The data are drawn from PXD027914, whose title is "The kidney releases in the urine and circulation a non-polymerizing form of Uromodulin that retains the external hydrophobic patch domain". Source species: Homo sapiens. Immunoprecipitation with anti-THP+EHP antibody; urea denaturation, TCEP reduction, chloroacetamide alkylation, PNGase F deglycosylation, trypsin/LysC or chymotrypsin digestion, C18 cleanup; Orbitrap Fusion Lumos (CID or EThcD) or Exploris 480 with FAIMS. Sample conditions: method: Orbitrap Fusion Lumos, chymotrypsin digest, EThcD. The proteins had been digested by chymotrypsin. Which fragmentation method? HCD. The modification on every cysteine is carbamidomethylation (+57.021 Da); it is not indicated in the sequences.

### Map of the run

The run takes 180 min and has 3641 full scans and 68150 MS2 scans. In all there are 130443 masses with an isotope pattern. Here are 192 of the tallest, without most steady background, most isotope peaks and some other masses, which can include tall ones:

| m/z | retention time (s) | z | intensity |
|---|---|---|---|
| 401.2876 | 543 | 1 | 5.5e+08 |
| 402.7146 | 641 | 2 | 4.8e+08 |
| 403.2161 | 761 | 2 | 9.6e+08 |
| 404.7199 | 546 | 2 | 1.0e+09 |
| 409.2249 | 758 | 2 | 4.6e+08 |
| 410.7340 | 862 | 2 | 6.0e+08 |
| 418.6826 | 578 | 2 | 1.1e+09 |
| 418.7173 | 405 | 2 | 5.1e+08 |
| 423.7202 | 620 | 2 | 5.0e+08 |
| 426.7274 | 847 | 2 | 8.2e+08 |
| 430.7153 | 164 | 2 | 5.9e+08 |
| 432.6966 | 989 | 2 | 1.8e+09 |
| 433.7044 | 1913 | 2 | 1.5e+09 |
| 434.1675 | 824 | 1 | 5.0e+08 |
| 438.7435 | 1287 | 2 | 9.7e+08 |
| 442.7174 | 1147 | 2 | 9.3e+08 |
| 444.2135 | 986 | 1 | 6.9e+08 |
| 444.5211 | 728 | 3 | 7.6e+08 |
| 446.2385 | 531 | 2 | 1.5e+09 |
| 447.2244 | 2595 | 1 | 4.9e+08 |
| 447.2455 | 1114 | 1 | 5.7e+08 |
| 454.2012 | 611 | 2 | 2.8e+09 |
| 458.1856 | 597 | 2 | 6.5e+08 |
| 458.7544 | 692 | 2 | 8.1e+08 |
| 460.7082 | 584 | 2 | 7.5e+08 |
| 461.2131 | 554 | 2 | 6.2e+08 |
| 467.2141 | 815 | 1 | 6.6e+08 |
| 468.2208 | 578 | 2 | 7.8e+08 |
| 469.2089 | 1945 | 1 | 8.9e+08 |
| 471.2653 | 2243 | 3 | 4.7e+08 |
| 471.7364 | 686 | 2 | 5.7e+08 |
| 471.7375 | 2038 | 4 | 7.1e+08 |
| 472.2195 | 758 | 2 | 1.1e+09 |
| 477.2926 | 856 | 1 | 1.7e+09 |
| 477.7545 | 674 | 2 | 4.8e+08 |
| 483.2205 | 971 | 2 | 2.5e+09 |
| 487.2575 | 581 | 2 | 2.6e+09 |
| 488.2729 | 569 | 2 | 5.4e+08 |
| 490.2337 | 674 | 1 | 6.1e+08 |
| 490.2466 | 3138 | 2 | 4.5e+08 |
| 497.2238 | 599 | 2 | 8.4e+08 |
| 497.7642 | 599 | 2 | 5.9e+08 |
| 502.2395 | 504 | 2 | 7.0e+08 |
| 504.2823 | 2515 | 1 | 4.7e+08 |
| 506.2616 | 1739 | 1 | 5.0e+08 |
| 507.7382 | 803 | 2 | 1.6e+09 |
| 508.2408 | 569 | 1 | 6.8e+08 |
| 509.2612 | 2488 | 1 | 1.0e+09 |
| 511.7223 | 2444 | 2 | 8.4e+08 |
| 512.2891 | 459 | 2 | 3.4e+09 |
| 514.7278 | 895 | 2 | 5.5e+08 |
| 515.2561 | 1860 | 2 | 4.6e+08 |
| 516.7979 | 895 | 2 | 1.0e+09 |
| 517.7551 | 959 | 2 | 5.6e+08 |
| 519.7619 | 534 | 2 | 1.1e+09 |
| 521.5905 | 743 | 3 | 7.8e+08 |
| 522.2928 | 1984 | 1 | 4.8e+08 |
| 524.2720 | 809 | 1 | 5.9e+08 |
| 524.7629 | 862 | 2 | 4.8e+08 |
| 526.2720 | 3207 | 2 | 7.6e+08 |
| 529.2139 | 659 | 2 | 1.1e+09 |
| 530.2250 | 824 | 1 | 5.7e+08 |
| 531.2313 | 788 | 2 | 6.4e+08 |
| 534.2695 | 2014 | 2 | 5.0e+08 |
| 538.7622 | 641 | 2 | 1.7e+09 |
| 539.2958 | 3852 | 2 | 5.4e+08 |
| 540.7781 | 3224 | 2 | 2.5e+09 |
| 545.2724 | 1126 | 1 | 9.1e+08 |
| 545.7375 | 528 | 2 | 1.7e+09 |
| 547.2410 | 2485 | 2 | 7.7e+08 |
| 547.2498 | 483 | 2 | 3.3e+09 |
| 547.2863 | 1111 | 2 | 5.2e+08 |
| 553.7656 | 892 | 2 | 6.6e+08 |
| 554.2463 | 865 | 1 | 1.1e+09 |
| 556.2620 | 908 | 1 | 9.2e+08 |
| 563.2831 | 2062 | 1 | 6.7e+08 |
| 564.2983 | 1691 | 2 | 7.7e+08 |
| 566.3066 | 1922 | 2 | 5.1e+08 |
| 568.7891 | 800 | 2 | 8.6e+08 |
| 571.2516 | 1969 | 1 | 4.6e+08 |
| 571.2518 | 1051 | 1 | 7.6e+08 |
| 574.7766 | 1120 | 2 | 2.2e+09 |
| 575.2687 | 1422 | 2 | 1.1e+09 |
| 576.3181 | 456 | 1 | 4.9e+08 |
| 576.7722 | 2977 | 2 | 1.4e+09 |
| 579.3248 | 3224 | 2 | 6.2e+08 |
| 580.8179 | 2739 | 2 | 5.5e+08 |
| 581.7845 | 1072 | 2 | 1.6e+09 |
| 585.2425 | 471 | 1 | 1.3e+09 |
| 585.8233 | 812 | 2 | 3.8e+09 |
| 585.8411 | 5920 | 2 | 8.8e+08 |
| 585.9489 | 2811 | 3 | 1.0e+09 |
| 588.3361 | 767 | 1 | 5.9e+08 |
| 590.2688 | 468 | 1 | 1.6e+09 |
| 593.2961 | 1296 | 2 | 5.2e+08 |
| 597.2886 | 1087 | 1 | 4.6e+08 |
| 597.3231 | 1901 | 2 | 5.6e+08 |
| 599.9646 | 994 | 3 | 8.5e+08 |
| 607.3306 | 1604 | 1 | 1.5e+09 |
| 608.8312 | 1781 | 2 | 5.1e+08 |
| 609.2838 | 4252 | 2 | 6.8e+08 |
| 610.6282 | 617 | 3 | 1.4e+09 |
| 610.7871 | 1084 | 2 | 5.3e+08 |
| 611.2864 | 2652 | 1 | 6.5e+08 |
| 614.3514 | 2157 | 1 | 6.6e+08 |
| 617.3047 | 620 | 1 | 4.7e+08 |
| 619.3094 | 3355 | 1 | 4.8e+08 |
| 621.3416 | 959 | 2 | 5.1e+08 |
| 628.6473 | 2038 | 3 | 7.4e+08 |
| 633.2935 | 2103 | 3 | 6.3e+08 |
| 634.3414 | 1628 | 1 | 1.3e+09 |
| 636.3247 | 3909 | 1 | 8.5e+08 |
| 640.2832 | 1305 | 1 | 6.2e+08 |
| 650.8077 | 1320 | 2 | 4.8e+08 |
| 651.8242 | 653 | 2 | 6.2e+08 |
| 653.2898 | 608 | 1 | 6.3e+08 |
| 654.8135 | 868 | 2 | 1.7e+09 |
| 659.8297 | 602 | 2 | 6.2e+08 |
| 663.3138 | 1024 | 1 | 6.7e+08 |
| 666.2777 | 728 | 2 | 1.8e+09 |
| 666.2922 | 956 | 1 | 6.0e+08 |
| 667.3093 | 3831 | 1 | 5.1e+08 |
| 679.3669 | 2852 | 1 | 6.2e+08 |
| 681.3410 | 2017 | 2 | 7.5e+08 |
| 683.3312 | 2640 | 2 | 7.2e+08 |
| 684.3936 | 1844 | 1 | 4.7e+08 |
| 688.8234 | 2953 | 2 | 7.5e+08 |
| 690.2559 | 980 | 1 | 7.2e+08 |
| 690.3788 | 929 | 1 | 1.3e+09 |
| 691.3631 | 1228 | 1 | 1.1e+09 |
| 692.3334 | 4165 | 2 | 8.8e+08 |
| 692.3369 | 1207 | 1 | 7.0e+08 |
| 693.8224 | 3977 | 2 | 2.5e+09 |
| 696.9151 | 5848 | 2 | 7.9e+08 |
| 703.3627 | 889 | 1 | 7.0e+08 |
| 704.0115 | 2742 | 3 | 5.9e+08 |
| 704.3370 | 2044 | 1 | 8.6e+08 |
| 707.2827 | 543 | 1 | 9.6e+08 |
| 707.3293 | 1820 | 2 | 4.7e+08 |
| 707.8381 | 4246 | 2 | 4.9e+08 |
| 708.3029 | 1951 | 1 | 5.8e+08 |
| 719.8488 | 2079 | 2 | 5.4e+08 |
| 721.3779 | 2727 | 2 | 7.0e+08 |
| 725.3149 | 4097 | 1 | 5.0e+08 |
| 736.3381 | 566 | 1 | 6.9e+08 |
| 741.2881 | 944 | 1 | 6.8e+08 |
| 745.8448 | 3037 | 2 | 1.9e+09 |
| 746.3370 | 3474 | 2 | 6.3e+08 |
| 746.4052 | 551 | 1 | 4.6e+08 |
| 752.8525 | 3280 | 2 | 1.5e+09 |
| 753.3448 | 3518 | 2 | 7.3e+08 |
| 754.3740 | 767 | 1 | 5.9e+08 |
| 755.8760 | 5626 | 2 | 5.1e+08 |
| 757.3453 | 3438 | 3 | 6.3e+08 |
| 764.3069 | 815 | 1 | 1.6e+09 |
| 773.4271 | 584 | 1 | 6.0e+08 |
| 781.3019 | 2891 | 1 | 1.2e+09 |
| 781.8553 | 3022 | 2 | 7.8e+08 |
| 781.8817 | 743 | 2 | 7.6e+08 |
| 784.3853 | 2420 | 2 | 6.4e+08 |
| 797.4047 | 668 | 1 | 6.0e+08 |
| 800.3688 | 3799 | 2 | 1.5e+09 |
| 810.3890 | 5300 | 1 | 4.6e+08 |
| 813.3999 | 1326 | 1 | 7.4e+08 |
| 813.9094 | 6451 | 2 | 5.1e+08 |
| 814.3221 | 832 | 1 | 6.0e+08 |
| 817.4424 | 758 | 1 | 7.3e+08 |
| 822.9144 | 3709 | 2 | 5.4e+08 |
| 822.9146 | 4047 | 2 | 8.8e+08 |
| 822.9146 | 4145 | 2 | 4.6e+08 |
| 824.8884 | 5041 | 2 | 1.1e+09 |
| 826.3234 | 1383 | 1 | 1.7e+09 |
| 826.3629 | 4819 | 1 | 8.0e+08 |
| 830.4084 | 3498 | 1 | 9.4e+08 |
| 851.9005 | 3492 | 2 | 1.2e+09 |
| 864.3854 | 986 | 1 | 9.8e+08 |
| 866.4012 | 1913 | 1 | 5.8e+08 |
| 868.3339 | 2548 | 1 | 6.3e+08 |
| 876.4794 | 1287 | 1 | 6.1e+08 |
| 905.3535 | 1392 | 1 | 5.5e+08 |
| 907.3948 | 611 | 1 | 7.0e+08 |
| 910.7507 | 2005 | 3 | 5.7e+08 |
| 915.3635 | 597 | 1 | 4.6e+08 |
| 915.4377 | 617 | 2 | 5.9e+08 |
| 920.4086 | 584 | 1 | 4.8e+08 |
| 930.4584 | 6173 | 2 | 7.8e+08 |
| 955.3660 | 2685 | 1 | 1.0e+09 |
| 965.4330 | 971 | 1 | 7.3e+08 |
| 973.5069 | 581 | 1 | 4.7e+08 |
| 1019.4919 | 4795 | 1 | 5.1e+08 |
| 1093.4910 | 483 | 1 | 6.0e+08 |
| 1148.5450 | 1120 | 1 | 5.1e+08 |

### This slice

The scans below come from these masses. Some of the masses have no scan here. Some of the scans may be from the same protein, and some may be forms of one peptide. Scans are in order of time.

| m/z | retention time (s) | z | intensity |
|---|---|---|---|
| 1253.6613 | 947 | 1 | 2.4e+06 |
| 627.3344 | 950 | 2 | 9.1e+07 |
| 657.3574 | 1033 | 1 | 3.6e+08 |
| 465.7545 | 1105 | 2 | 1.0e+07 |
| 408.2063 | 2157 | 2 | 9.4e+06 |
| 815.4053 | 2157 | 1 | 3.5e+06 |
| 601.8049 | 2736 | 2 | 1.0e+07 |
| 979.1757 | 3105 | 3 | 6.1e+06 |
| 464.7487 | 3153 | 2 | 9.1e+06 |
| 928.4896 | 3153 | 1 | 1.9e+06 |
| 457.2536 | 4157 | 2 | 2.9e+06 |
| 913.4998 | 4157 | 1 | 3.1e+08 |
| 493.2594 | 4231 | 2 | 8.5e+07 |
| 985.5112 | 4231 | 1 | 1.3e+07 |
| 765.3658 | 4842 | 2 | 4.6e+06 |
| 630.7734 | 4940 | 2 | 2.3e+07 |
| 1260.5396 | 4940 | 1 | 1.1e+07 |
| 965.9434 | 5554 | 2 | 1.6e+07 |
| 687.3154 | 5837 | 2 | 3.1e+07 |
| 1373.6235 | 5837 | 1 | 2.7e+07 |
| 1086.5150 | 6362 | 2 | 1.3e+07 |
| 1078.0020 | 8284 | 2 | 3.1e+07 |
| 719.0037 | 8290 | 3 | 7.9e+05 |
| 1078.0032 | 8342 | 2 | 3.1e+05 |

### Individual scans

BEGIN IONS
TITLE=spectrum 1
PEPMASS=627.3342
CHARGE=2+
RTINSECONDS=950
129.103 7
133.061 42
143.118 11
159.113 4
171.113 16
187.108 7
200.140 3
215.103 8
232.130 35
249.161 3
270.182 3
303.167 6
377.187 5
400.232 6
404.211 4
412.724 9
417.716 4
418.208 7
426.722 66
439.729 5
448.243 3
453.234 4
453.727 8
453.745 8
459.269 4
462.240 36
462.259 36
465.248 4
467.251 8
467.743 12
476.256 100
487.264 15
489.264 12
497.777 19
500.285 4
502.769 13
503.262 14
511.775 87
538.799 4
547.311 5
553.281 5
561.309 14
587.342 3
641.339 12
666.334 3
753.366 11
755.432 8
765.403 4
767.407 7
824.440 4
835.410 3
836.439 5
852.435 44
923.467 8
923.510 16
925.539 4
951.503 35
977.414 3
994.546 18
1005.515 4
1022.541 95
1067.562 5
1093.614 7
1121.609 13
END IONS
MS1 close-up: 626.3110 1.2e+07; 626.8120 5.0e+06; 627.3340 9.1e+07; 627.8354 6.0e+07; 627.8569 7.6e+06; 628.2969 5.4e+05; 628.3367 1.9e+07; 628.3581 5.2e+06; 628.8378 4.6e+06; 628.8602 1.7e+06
Call: VSGRSPGPNVAVN (99%)
Peak assignments: y1 at 133.06, y2 at 232.13, y3 at 303.17, y8 at 767.41, y11 at 1067.56, b2 at 187.11, b4 at 400.23, b5 at 487.26, b7 at 641.34, b9 at 852.44, b9^2 at 426.72, b10 at 951.50, b10^2 at 476.26, b11 at 1022.54, b11^2 at 511.78, b12 at 1121.61, b12^2 at 561.31, y2-NH3 at 215.10, b9-NH3 at 835.41, b9-H2O^2 at 417.72, b9-NH3^2 at 418.21, b10-H2O^2 at 467.25, b10-NH3^2 at 467.74, b11-NH3 at 1005.52, b11-H2O^2 at 502.77, b11-NH3^2 at 503.26, a2 at 159.11, a5 at 459.27, a9 at 824.44, a10 at 923.51, a11 at 994.55, a12 at 1093.61, int VA-CO at 143.12, int VA at 171.11, int VAV at 270.18, int PGPNV at 465.25

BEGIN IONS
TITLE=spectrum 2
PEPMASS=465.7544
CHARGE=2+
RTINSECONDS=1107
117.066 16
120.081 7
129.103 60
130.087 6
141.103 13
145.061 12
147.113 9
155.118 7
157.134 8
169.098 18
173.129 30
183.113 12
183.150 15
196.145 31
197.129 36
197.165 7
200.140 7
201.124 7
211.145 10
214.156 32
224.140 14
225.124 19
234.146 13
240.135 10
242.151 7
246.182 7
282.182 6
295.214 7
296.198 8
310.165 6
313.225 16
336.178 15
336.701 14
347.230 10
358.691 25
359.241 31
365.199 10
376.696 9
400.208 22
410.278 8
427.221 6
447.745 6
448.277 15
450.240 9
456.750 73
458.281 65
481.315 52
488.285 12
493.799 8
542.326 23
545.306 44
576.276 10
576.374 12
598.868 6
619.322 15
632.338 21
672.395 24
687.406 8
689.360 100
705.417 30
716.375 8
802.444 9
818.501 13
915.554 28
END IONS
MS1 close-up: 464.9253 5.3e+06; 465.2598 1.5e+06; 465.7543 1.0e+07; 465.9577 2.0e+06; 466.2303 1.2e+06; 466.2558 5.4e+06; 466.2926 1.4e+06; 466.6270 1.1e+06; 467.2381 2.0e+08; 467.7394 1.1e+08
Call: QLGSGEARL (99%)
Peak assignments: y3 at 359.24, y4 at 488.29, y5 at 545.31, y6 at 632.34, y7 at 689.36, y8 at 802.44, b2 at 242.15, b8^2 at 400.21, y7-H2O^2 at 336.18, b2-H2O at 224.14, b2-NH3 at 225.12, a2 at 214.16, prec-H2O^2 at 456.75

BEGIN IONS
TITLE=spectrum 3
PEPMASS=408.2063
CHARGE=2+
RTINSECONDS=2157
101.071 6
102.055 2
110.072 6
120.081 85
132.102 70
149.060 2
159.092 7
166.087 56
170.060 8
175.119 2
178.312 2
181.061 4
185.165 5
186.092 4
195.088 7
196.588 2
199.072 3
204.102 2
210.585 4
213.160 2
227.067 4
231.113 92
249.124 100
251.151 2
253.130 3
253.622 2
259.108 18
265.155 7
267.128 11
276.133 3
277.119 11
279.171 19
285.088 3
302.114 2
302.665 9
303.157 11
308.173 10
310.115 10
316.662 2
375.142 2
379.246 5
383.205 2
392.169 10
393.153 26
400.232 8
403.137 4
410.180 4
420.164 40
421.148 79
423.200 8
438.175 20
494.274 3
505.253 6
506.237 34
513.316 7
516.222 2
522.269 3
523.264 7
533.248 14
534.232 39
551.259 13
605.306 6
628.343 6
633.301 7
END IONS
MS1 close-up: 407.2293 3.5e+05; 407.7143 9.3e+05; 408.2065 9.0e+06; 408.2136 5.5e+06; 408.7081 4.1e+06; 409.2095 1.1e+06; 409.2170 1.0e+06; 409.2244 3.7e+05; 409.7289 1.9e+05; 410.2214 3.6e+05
Call: QDGHLVF (90%)
Peak assignments: y1 at 166.09, y2 at 265.16, b4 at 438.18, b5 at 551.26, b5^2 at 276.13, b2-NH3 at 227.07, b4-H2O at 420.16, b4-NH3 at 421.15, b4-H2O^2 at 210.59, b5-H2O at 533.25, b5-NH3 at 534.23, b5-H2O^2 at 267.13, b6-NH3 at 633.30, b6-H2O^2 at 316.66, a1 at 101.07, a4 at 410.18, a5 at 523.26, int LV-CO at 185.17, int GH at 195.09, int LV at 213.16, int HL at 251.15, int GHL at 308.17, int DGH at 310.12, int DGHL at 423.20, imm H at 110.07, imm F at 120.08

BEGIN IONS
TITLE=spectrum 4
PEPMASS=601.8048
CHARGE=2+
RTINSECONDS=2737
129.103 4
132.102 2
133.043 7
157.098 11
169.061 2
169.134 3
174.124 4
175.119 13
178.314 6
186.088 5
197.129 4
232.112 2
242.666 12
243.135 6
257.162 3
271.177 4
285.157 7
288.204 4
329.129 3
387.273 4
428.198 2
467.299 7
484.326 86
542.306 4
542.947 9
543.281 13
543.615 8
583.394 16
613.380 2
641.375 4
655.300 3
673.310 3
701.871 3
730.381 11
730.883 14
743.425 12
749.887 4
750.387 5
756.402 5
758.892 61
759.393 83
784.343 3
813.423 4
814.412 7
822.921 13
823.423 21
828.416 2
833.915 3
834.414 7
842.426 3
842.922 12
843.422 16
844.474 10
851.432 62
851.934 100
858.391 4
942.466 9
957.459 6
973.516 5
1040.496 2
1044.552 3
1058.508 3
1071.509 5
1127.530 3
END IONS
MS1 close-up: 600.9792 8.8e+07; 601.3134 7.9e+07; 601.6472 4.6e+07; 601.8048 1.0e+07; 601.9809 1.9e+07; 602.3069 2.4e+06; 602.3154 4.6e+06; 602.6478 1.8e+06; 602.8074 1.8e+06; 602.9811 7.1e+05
Call: RGSIQVDGEEL (90%)
Peak assignments: y1 at 132.10, b5 at 542.31, b6 at 641.38, b7 at 756.40, b8 at 813.42, b9 at 942.47, b10 at 1071.51, y2-H2O at 243.14, a6 at 613.38

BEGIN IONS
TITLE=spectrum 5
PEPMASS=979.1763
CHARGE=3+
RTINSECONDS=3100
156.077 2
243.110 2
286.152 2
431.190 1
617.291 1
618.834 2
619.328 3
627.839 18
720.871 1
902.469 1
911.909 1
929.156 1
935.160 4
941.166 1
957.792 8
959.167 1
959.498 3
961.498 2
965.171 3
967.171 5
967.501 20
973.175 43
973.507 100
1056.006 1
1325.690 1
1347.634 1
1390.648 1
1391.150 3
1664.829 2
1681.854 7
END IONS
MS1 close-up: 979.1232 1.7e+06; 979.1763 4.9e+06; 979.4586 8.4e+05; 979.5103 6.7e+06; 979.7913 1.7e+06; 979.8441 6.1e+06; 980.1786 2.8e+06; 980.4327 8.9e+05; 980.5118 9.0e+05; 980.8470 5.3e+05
Call: REGRRGSIQVDGEELVSGRSPGPNVAVN (60%); else another sequence or form (40%)
Peak assignments: y17 at 1681.85, y26^2 at 1325.69, b2 at 286.15, b11^2 at 627.84, b13^2 at 720.87, b11-H2O^2 at 618.83, b11-NH3^2 at 619.33, prec-H2O^3 at 973.18, prec-NH3^3 at 973.51

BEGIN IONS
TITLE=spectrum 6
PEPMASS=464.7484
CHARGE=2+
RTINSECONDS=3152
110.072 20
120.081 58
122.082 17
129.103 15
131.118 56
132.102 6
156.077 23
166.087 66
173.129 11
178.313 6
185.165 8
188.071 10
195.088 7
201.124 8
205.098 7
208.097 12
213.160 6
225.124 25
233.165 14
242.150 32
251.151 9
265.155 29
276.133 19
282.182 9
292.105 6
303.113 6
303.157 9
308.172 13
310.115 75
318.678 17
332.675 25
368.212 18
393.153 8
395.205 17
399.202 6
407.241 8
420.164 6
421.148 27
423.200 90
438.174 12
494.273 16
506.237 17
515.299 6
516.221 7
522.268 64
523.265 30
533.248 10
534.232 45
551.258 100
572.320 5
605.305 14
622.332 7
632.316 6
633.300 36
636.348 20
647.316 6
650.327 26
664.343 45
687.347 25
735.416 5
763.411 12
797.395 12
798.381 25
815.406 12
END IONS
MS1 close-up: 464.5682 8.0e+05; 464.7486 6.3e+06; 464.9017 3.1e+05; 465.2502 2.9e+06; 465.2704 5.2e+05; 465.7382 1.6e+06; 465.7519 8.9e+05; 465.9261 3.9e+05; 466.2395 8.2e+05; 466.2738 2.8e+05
Against scan 3, the neutral mass is about 113.08 Da heavier. Shared peaks include that scan's y1 and y2. Shifted by that mass, divided by the ion's charge: that scan's b4 to 551.26 (b5 here), b5 to 664.34 (b6 here), b5^2 to 332.68 (b6^2 here).
Call: LQDGHLVF (99%)
Peak assignments: y1 at 166.09, y2 at 265.16, y4 at 515.30, y5 at 572.32, y6 at 687.35, y7 at 815.41, b2 at 242.15, b5 at 551.26, b5^2 at 276.13, b6 at 664.34, b6^2 at 332.68, b7 at 763.41, y7-H2O at 797.40, y7-NH3 at 798.38, y7-H2O^2 at 399.20, b2-NH3 at 225.12, b5-H2O at 533.25, b5-NH3 at 534.23, b6-NH3 at 647.32, a5 at 523.27, a6 at 636.35, a7 at 735.42, int LV-CO at 185.17, int GH at 195.09, int LV at 213.16, int HL at 251.15, int GHL at 308.17, int DGH at 310.12, int GHLV at 407.24, int DGHL at 423.20, int QDGH at 438.17, imm H at 110.07, imm F at 120.08

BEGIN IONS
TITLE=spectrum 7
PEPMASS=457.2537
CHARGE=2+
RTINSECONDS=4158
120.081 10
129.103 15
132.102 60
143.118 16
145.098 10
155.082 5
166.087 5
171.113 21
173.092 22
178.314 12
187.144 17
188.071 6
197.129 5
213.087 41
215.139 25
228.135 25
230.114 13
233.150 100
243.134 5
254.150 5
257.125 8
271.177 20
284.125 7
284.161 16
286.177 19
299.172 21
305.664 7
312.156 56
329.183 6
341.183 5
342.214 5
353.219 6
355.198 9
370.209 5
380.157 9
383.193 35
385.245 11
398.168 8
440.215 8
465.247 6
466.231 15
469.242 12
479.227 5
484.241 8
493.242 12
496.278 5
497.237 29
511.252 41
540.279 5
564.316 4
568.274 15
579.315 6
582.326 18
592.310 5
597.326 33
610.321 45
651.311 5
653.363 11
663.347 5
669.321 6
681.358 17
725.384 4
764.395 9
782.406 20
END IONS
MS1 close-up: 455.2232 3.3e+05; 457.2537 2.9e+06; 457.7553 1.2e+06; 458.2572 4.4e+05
Call: IGGAPDVATL (99%)
Peak assignments: y1 at 132.10, y2 at 233.15, b2 at 171.11, b3 at 228.14, b4 at 299.17, b6 at 511.25, b7 at 610.32, b8 at 681.36, b9 at 782.41, y2-H2O at 215.14, y3-H2O at 286.18, y4-H2O at 385.25, y6-H2O at 597.33, y8-H2O at 725.38, b6-H2O at 493.24, b7-H2O at 592.31, b8-H2O at 663.35, b9-H2O at 764.40, a2 at 143.12, a4 at 271.18, a7 at 582.33, a8 at 653.36, int AT-CO at 145.10, int AT-H2O at 155.08, int AT at 173.09, int PD at 213.09, int APD at 284.13, int PDV at 312.16, int APDV at 383.19, int PDVAT at 484.24

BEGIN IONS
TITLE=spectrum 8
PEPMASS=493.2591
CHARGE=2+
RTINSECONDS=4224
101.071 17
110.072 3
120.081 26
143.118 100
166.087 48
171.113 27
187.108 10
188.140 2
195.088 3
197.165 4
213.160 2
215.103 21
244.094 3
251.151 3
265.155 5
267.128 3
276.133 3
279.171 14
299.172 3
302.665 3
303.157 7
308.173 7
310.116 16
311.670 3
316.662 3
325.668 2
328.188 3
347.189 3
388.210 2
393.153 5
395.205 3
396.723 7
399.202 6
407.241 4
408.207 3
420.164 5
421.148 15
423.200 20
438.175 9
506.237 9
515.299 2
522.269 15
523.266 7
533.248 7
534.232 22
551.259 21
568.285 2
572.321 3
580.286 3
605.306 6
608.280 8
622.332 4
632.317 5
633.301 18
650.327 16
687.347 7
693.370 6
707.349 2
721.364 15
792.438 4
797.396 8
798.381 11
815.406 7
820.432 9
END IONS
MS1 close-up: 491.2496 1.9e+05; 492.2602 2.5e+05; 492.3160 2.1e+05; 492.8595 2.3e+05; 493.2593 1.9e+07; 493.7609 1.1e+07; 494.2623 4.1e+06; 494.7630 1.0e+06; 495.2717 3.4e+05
Compared with scan 6, this peptide measures about 57.02 Da heavier. Shared peaks include that scan's y1, y2, y4, y5, y6 and y7. Shifted by that mass: scan 6's b2 to 299.17 (b3 here), b5 to 608.28 (b6 here), b6 to 721.36 (b7 here), b7 to 820.43 (b8 here).
Call: GLQDGHLVF (99%)
Peak assignments: y1 at 166.09, y2 at 265.16, y4 at 515.30, y5 at 572.32, y6 at 687.35, y7 at 815.41, y7^2 at 408.21, b2 at 171.11, b3 at 299.17, b6 at 608.28, b7 at 721.36, b8 at 820.43, y7-H2O at 797.40, y7-NH3 at 798.38, y7-H2O^2 at 399.20, a2 at 143.12, a6 at 580.29, a7 at 693.37, a8 at 792.44, int GH at 195.09, int LV at 213.16, int QD at 244.09, int HL at 251.15, int GHL at 308.17, int DGH at 310.12, int GHLV at 407.24, int DGHL at 423.20, int QDGH at 438.18, imm Q at 101.07, imm H at 110.07, imm F at 120.08

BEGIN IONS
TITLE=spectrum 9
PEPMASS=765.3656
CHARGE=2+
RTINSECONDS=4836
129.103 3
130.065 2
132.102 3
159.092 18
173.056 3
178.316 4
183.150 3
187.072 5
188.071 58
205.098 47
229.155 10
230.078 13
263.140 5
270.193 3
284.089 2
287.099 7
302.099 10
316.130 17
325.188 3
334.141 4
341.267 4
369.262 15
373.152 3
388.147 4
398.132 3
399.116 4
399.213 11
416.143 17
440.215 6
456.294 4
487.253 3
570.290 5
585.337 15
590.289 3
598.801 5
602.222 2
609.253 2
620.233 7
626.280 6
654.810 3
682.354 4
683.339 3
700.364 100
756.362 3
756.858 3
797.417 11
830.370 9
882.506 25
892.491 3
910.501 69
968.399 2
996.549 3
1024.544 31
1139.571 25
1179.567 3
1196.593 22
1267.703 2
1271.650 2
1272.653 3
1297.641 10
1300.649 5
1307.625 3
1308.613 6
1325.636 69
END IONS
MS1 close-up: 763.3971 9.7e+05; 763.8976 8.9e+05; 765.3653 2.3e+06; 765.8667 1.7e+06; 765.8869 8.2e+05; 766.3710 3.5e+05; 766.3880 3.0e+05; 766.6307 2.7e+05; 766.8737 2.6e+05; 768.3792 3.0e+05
Call: RLVSEDPINDGEW (99%)
Peak assignments: y1 at 205.10, y2 at 334.14, y5 at 620.23, y7 at 830.37, b2 at 270.19, b3 at 369.26, b4 at 456.29, b5 at 585.34, b6 at 700.36, b7 at 797.42, b7^2 at 399.21, b8 at 910.50, b9 at 1024.54, b10 at 1139.57, b10^2 at 570.29, b11 at 1196.59, b11^2 at 598.80, b12 at 1325.64, y2-H2O at 316.13, y3-H2O at 373.15, y5-H2O at 602.22, b6-H2O at 682.35, b6-NH3 at 683.34, b8-H2O at 892.49, b11-NH3 at 1179.57, b11-NH3^2 at 590.29, b12-H2O at 1307.63, b12-NH3 at 1308.61, b12-NH3^2 at 654.81, a3 at 341.27, a8 at 882.51, a9 at 996.55, a12 at 1297.64, prec-H2O^2 at 756.36, prec-NH3^2 at 756.86, int DG at 173.06, int GE at 187.07, int ND at 230.08, int DGE-H2O at 284.09, int NDG at 287.10, int DGE at 302.10, int PIN at 325.19, int NDGE at 416.14, int DPIN at 440.22, int PINDGE at 626.28, imm W at 159.09

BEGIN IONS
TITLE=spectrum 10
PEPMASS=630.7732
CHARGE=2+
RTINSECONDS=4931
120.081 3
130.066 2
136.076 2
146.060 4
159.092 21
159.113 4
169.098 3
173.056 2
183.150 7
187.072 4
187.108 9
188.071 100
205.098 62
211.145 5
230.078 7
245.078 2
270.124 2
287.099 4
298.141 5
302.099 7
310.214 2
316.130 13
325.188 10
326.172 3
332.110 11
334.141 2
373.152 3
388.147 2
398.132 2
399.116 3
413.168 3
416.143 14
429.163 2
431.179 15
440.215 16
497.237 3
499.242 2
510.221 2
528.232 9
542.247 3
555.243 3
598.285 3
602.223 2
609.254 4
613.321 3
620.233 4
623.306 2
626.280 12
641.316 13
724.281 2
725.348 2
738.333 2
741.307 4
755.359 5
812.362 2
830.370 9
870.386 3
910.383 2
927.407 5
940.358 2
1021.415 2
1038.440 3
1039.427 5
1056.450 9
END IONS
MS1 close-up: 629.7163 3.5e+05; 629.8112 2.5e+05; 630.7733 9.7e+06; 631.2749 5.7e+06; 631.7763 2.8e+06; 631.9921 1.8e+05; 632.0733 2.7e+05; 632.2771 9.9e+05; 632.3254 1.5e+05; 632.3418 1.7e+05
Against scan 9, this peptide measures about 269.18 Da lighter. The peaks in common include that scan's y1, y2, y5 and y7. Shifted by that mass: scan 9's b4 to 187.11 (b2 here), b6 to 431.18 (b4 here), b7 to 528.23 (b5 here), b8 to 641.32 (b6 here), b9 to 755.36 (b7 here).
Call: VSEDPINDGEW (99%)
Peak assignments: y1 at 205.10, y2 at 334.14, y5 at 620.23, y7 at 830.37, b2 at 187.11, b4 at 431.18, b5 at 528.23, b6 at 641.32, b7 at 755.36, b8 at 870.39, b9 at 927.41, b10 at 1056.45, y2-H2O at 316.13, y3-H2O at 373.15, y5-H2O at 602.22, y7-H2O at 812.36, b2-H2O at 169.10, b3-H2O at 298.14, b4-H2O at 413.17, b5-H2O at 510.22, b6-H2O at 623.31, b7-NH3 at 738.33, b9-NH3 at 910.38, b10-H2O at 1038.44, b10-NH3 at 1039.43, a2 at 159.11, a6 at 613.32, int DG at 173.06, int PI-CO at 183.15, int GE at 187.07, int PI at 211.15, int ND at 230.08, int ED at 245.08, int NDG at 287.10, int DGE at 302.10, int PIN at 325.19, int DPI at 326.17, int SED at 332.11, int NDGE at 416.14, int SEDP at 429.16, int DPIN at 440.22, int PINDG at 497.24, int PINDGE at 626.28, imm W at 159.09

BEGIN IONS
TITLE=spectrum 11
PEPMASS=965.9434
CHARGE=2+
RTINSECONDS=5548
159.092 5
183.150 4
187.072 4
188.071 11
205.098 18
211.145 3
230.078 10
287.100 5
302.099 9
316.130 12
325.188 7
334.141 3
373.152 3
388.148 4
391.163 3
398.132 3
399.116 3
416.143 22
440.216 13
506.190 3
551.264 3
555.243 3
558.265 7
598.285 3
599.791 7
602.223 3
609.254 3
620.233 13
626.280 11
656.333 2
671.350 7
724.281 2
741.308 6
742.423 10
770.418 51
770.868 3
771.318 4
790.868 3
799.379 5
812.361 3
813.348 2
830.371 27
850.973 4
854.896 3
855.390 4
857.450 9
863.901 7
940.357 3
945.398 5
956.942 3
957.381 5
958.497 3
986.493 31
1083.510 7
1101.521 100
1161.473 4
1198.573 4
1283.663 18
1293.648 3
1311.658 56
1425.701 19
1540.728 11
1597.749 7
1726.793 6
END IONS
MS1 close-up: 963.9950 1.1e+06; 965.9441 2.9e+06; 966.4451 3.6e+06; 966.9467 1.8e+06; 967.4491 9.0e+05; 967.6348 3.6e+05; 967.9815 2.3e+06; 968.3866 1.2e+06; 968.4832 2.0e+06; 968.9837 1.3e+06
Against scan 9, the neutral mass is about 401.16 Da heavier. Shared peaks include scan 9's y1, y2, y5 and y7. Moved by the same mass: that scan's b2 to 671.35 (b7 here), b3 to 770.42 (b8 here), b4 to 857.45 (b9 here), b5 to 986.49 (b10 here), b6 to 1101.52 (b11 here).
Call: GSGEARLVSEDPINDGEW (99%)
Peak assignments: y1 at 205.10, y2 at 334.14, y3 at 391.16, y4 at 506.19, y5 at 620.23, y7 at 830.37, y8 at 945.40, y10 at 1161.47, b6 at 558.27, b7 at 671.35, b8 at 770.42, b9 at 857.45, b10 at 986.49, b11 at 1101.52, b11^2 at 551.26, b12 at 1198.57, b12^2 at 599.79, b13 at 1311.66, b13^2 at 656.33, b14 at 1425.70, b15 at 1540.73, b15^2 at 770.87, b16 at 1597.75, b16^2 at 799.38, b17 at 1726.79, b17^2 at 863.90, y2-H2O at 316.13, y3-H2O at 373.15, y5-H2O at 602.22, y7-H2O at 812.36, y7-NH3 at 813.35, b11-H2O at 1083.51, b13-H2O at 1293.65, b16-NH3^2 at 790.87, b17-H2O^2 at 854.90, b17-NH3^2 at 855.39, a8 at 742.42, a10 at 958.50, a13 at 1283.66, prec-H2O^2 at 956.94, int PI-CO at 183.15, int GE at 187.07, int PI at 211.15, int ND at 230.08, int NDG at 287.10, int DGE at 302.10, int PIN at 325.19, int NDGE at 416.14, int DPIN at 440.22, int PINDGE at 626.28, imm W at 159.09

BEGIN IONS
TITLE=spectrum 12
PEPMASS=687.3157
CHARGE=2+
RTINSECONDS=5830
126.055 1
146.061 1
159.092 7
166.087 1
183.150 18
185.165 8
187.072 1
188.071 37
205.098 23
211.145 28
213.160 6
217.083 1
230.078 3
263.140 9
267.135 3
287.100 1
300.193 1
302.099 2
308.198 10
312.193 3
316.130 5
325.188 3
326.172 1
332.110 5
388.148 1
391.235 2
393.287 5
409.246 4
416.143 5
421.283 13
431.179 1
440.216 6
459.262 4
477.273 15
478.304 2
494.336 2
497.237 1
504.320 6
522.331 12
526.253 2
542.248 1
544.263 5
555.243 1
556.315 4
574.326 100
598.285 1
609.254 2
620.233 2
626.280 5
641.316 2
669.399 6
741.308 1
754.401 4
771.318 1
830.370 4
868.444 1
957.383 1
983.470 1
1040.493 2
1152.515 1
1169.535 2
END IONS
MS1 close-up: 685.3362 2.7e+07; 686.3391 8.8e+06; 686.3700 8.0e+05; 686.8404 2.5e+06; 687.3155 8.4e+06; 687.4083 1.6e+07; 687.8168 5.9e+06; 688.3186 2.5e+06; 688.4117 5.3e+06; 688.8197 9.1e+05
Against scan 10, the neutral mass is about 113.09 Da heavier. Shared peaks include scan 10's y1, y5 and y7. Moved by the same mass: that scan's b2 to 300.19 (b3 here), b4 to 544.26 (b5 here), b5 to 641.32 (b6 here), b6 to 754.40 (b7 here), b7 to 868.44 (b8 here).
Call: LVSEDPINDGEW (99%)
Peak assignments: y1 at 205.10, y5 at 620.23, y7 at 830.37, b2 at 213.16, b3 at 300.19, b5 at 544.26, b6 at 641.32, b7 at 754.40, b8 at 868.44, b9 at 983.47, b10 at 1040.49, b11 at 1169.54, y2-H2O at 316.13, b5-H2O at 526.25, b11-NH3 at 1152.52, a2 at 185.17, imm W at 159.09

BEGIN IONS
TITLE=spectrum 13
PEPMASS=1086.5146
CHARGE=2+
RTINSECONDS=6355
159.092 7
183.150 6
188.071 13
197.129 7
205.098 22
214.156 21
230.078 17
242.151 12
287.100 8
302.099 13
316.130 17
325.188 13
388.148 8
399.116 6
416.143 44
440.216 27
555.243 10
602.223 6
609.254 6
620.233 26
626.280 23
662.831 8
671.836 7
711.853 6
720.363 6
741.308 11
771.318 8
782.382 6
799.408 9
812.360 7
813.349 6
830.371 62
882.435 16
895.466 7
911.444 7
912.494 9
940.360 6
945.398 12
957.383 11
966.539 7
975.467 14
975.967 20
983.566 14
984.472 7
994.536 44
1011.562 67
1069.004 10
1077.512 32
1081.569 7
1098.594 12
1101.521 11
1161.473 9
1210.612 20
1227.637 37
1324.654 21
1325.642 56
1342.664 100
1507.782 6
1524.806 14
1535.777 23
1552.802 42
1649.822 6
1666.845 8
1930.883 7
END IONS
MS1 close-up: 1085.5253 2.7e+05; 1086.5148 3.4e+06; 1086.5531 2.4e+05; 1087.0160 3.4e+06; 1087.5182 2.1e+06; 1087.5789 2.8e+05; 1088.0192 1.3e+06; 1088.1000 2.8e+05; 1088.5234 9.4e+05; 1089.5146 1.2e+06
Relative to scan 11, the neutral mass is about 241.14 Da heavier. The peaks in common include scan 11's y1, y5, y7, y8 and y10. Moved by the same mass: scan 11's b6 to 799.41 (b8 here), b7 to 912.49 (b9 here), b8 to 1011.56 (b10 here), b9 to 1098.59 (b11 here), b10 to 1227.64 (b12 here).
Call: QLGSGEARLVSEDPINDGEW (99%)
Peak assignments: y1 at 205.10, y5 at 620.23, y7 at 830.37, y8 at 945.40, y10 at 1161.47, y18 at 1930.88, b2 at 242.15, b8 at 799.41, b9 at 912.49, b10 at 1011.56, b11 at 1098.59, b12 at 1227.64, b13 at 1342.66, b13^2 at 671.84, b14^2 at 720.36, b15 at 1552.80, b16 at 1666.85, b19^2 at 984.47, y2-H2O at 316.13, y5-H2O at 602.22, y7-H2O at 812.36, y7-NH3 at 813.35, b6-NH3 at 555.24, b7-NH3 at 626.28, b8-NH3 at 782.38, b9-NH3 at 895.47, b10-NH3 at 994.54, b11-NH3 at 1081.57, b12-NH3 at 1210.61, b13-H2O at 1324.65, b13-NH3 at 1325.64, b13-H2O^2 at 662.83, b14-NH3^2 at 711.85, b15-NH3 at 1535.78, b16-NH3 at 1649.82, b17-H2O^2 at 882.44, b18-NH3^2 at 911.44, b19-H2O^2 at 975.47, b19-NH3^2 at 975.97, a2 at 214.16, a10 at 983.57, a15 at 1524.81, prec-H2O^2 at 1077.51, int ND at 230.08, int NDG at 287.10, int DGE at 302.10, int PIN at 325.19, int NDGE at 416.14, int DPIN at 440.22, imm W at 159.09

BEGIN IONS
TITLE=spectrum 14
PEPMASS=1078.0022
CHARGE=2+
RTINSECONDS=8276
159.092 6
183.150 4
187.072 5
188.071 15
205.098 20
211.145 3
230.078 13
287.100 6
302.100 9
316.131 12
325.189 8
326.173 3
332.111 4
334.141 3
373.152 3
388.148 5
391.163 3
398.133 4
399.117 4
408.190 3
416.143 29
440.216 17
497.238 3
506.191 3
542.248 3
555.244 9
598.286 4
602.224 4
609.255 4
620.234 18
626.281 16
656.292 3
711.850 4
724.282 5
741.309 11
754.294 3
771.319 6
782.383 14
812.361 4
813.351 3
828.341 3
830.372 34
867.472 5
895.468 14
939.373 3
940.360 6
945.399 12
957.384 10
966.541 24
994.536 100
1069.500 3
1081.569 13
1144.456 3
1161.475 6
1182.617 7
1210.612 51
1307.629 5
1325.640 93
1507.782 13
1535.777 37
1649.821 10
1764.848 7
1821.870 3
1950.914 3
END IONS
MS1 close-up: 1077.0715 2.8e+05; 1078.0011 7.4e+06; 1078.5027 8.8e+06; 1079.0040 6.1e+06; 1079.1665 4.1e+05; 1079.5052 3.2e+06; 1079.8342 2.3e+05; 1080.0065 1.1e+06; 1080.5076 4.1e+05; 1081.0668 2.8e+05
Relative to scan 13, this peptide measures about 17.02 Da lighter. Shared peaks include scan 13's y1, y5, y7, y8 and y10. Shifted by that mass: that scan's b8 to 782.38, b9 to 895.47, b10 to 994.54, b11 to 1081.57, b12 to 1210.61.
Call: [Gln->pyro-Glu]-QLGSGEARLVSEDPINDGEW (99%)
Peak assignments: y1 at 205.10, y2 at 334.14, y3 at 391.16, y4 at 506.19, y5 at 620.23, y7 at 830.37, y8 at 945.40, y10 at 1161.48, b6 at 555.24, b7 at 626.28, b8 at 782.38, b9 at 895.47, b10 at 994.54, b11 at 1081.57, b12 at 1210.61, b13 at 1325.64, b14^2 at 711.85, b15 at 1535.78, b16 at 1649.82, b17 at 1764.85, b18 at 1821.87, b19 at 1950.91, y2-H2O at 316.13, y3-H2O at 373.15, y5-H2O at 602.22, y7-H2O at 812.36, y7-NH3 at 813.35, y10-NH3 at 1144.46, b5-H2O at 408.19, b7-NH3 at 609.26, b13-H2O at 1307.63, a7 at 598.29, a9 at 867.47, a10 at 966.54, a12 at 1182.62, a15 at 1507.78, prec-NH3^2 at 1069.50, int PI-CO at 183.15, int GE at 187.07, int PI at 211.15, int ND at 230.08, int NDG at 287.10, int DGE at 302.10, int PIN at 325.19, int DPI at 326.17, int SED at 332.11, int NDGE at 416.14, int DPIN at 440.22, int PINDG at 497.24, imm W at 159.09

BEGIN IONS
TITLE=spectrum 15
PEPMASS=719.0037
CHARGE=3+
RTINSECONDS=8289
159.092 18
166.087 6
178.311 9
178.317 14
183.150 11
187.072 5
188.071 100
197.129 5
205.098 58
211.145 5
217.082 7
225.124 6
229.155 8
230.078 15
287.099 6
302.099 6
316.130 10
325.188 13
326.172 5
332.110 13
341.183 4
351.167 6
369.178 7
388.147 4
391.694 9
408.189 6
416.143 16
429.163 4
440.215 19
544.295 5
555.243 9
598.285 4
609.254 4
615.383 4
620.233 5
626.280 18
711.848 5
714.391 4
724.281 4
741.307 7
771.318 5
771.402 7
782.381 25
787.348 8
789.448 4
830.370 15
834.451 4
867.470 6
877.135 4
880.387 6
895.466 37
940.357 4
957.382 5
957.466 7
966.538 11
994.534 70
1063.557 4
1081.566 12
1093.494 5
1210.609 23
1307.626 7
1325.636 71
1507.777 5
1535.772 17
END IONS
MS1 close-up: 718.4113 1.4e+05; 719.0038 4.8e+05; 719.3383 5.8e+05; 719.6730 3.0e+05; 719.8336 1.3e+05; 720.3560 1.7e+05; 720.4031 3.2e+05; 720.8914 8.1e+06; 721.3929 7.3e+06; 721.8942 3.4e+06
Same neutral mass as scan 14, in a different charge state and at about the same time. Recurring here: scan 14's b11, b12, b13, b14^2, b15, y1, y5 and y7.
Call: [Gln->pyro-Glu]-QLGSGEARLVSEDPINDGEW (99%)
Peak assignments: y1 at 205.10, y5 at 620.23, y7 at 830.37, b2 at 225.12, b4 at 369.18, b6 at 555.24, b7 at 626.28, b8 at 782.38, b8^2 at 391.69, b9 at 895.47, b10 at 994.53, b11 at 1081.57, b12 at 1210.61, b13 at 1325.64, b14^2 at 711.85, b15 at 1535.77, y2-H2O at 316.13, b4-H2O at 351.17, b5-H2O at 408.19, b7-NH3 at 609.25, b11-H2O at 1063.56, b13-H2O at 1307.63, a2 at 197.13, a4 at 341.18, a7 at 598.29, a9 at 867.47, a10 at 966.54, a15 at 1507.78, int PI-CO at 183.15, int GE at 187.07, int PI at 211.15, int SE at 217.08, int ND at 230.08, int NDG at 287.10, int DGE at 302.10, int PIN at 325.19, int DPI at 326.17, int SED at 332.11, int NDGE at 416.14, int SEDP at 429.16, int DPIN at 440.22, imm W at 159.09

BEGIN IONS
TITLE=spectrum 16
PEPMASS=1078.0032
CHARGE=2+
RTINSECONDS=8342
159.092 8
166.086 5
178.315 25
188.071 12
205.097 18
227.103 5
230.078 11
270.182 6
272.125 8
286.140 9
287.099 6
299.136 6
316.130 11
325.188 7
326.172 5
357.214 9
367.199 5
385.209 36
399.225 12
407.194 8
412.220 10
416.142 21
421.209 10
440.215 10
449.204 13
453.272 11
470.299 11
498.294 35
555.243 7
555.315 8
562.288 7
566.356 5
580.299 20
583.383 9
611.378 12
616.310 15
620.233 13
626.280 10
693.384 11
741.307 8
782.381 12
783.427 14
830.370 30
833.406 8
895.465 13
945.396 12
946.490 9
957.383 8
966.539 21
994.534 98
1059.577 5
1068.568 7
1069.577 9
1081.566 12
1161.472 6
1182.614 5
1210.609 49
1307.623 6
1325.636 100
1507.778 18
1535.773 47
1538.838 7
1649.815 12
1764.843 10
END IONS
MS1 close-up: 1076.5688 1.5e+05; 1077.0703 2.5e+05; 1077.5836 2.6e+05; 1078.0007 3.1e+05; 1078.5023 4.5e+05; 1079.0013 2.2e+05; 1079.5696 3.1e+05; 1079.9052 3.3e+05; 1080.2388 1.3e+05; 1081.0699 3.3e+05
The same precursor as scan 14. Shared peaks include that scan's b15, b16, b17, y1, y5, y7, y8 and y10.
Call: [Gln->pyro-Glu]-QLGSGEARLVSEDPINDGEW (99%)
Peak assignments: y1 at 205.10, y5 at 620.23, y7 at 830.37, y8 at 945.40, y10 at 1161.47, b6 at 555.24, b7 at 626.28, b8 at 782.38, b9 at 895.47, b10 at 994.53, b11 at 1081.57, b12 at 1210.61, b13 at 1325.64, b15 at 1535.77, b16 at 1649.82, b17 at 1764.84, y2-H2O at 316.13, b13-H2O at 1307.62, a10 at 966.54, a12 at 1182.61, a15 at 1507.78, int ND at 230.08, int NDG at 287.10, int PIN at 325.19, int DPI at 326.17, int NDGE at 416.14, int DPIN at 440.22, imm W at 159.09

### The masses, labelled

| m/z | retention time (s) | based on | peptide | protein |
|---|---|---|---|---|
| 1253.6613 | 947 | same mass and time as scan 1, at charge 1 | VSGRSPGPNVAVN | HSPG2 |
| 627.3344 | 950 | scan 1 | VSGRSPGPNVAVN | HSPG2 |
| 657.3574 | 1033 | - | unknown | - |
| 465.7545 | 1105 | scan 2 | QLGSGEARL | HSPG2 |
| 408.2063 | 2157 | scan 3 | QDGHLVF | HSPG2 |
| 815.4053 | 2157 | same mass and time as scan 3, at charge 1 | QDGHLVF | HSPG2 |
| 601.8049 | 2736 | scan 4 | RGSIQVDGEEL | HSPG2 |
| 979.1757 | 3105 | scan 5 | REGRRGSIQVDGEELVSGRSPGPNVAVN (uncertain) | HSPG2, if the peptide is right |
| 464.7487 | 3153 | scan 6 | LQDGHLVF | HSPG2 |
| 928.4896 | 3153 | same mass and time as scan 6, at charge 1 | LQDGHLVF | HSPG2 |
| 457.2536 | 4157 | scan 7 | IGGAPDVATL | HSPG2 |
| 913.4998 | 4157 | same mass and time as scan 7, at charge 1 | IGGAPDVATL | HSPG2 |
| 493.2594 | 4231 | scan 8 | GLQDGHLVF | HSPG2 |
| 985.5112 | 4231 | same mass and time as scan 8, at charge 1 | GLQDGHLVF | HSPG2 |
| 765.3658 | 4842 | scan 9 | RLVSEDPINDGEW | HSPG2 |
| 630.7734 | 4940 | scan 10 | VSEDPINDGEW | HSPG2 |
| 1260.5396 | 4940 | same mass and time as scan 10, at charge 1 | VSEDPINDGEW | HSPG2 |
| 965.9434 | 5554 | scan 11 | GSGEARLVSEDPINDGEW | HSPG2 |
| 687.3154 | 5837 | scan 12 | LVSEDPINDGEW | HSPG2 |
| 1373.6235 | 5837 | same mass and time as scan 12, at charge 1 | LVSEDPINDGEW | HSPG2 |
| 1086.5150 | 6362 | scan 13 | QLGSGEARLVSEDPINDGEW | HSPG2 |
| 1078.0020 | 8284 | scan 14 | [Gln->pyro-Glu]-QLGSGEARLVSEDPINDGEW | HSPG2 |
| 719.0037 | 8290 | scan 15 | [Gln->pyro-Glu]-QLGSGEARLVSEDPINDGEW | HSPG2 |
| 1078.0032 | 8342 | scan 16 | [Gln->pyro-Glu]-QLGSGEARLVSEDPINDGEW | HSPG2 |

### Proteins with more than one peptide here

- Scans 1, 2, 3, 4, 6, 7, 8, 9, 10, 11, 12, 13, 14, 15 and 16: 12 peptides of Basement membrane-specific heparan sulfate proteoglycan core protein (HSPG2, P98160). These scans cover residues 4263-4271, 4274-4293, 4304-4327 and 4334-4343 of its 4391 residues. Scan 5 may belong here too.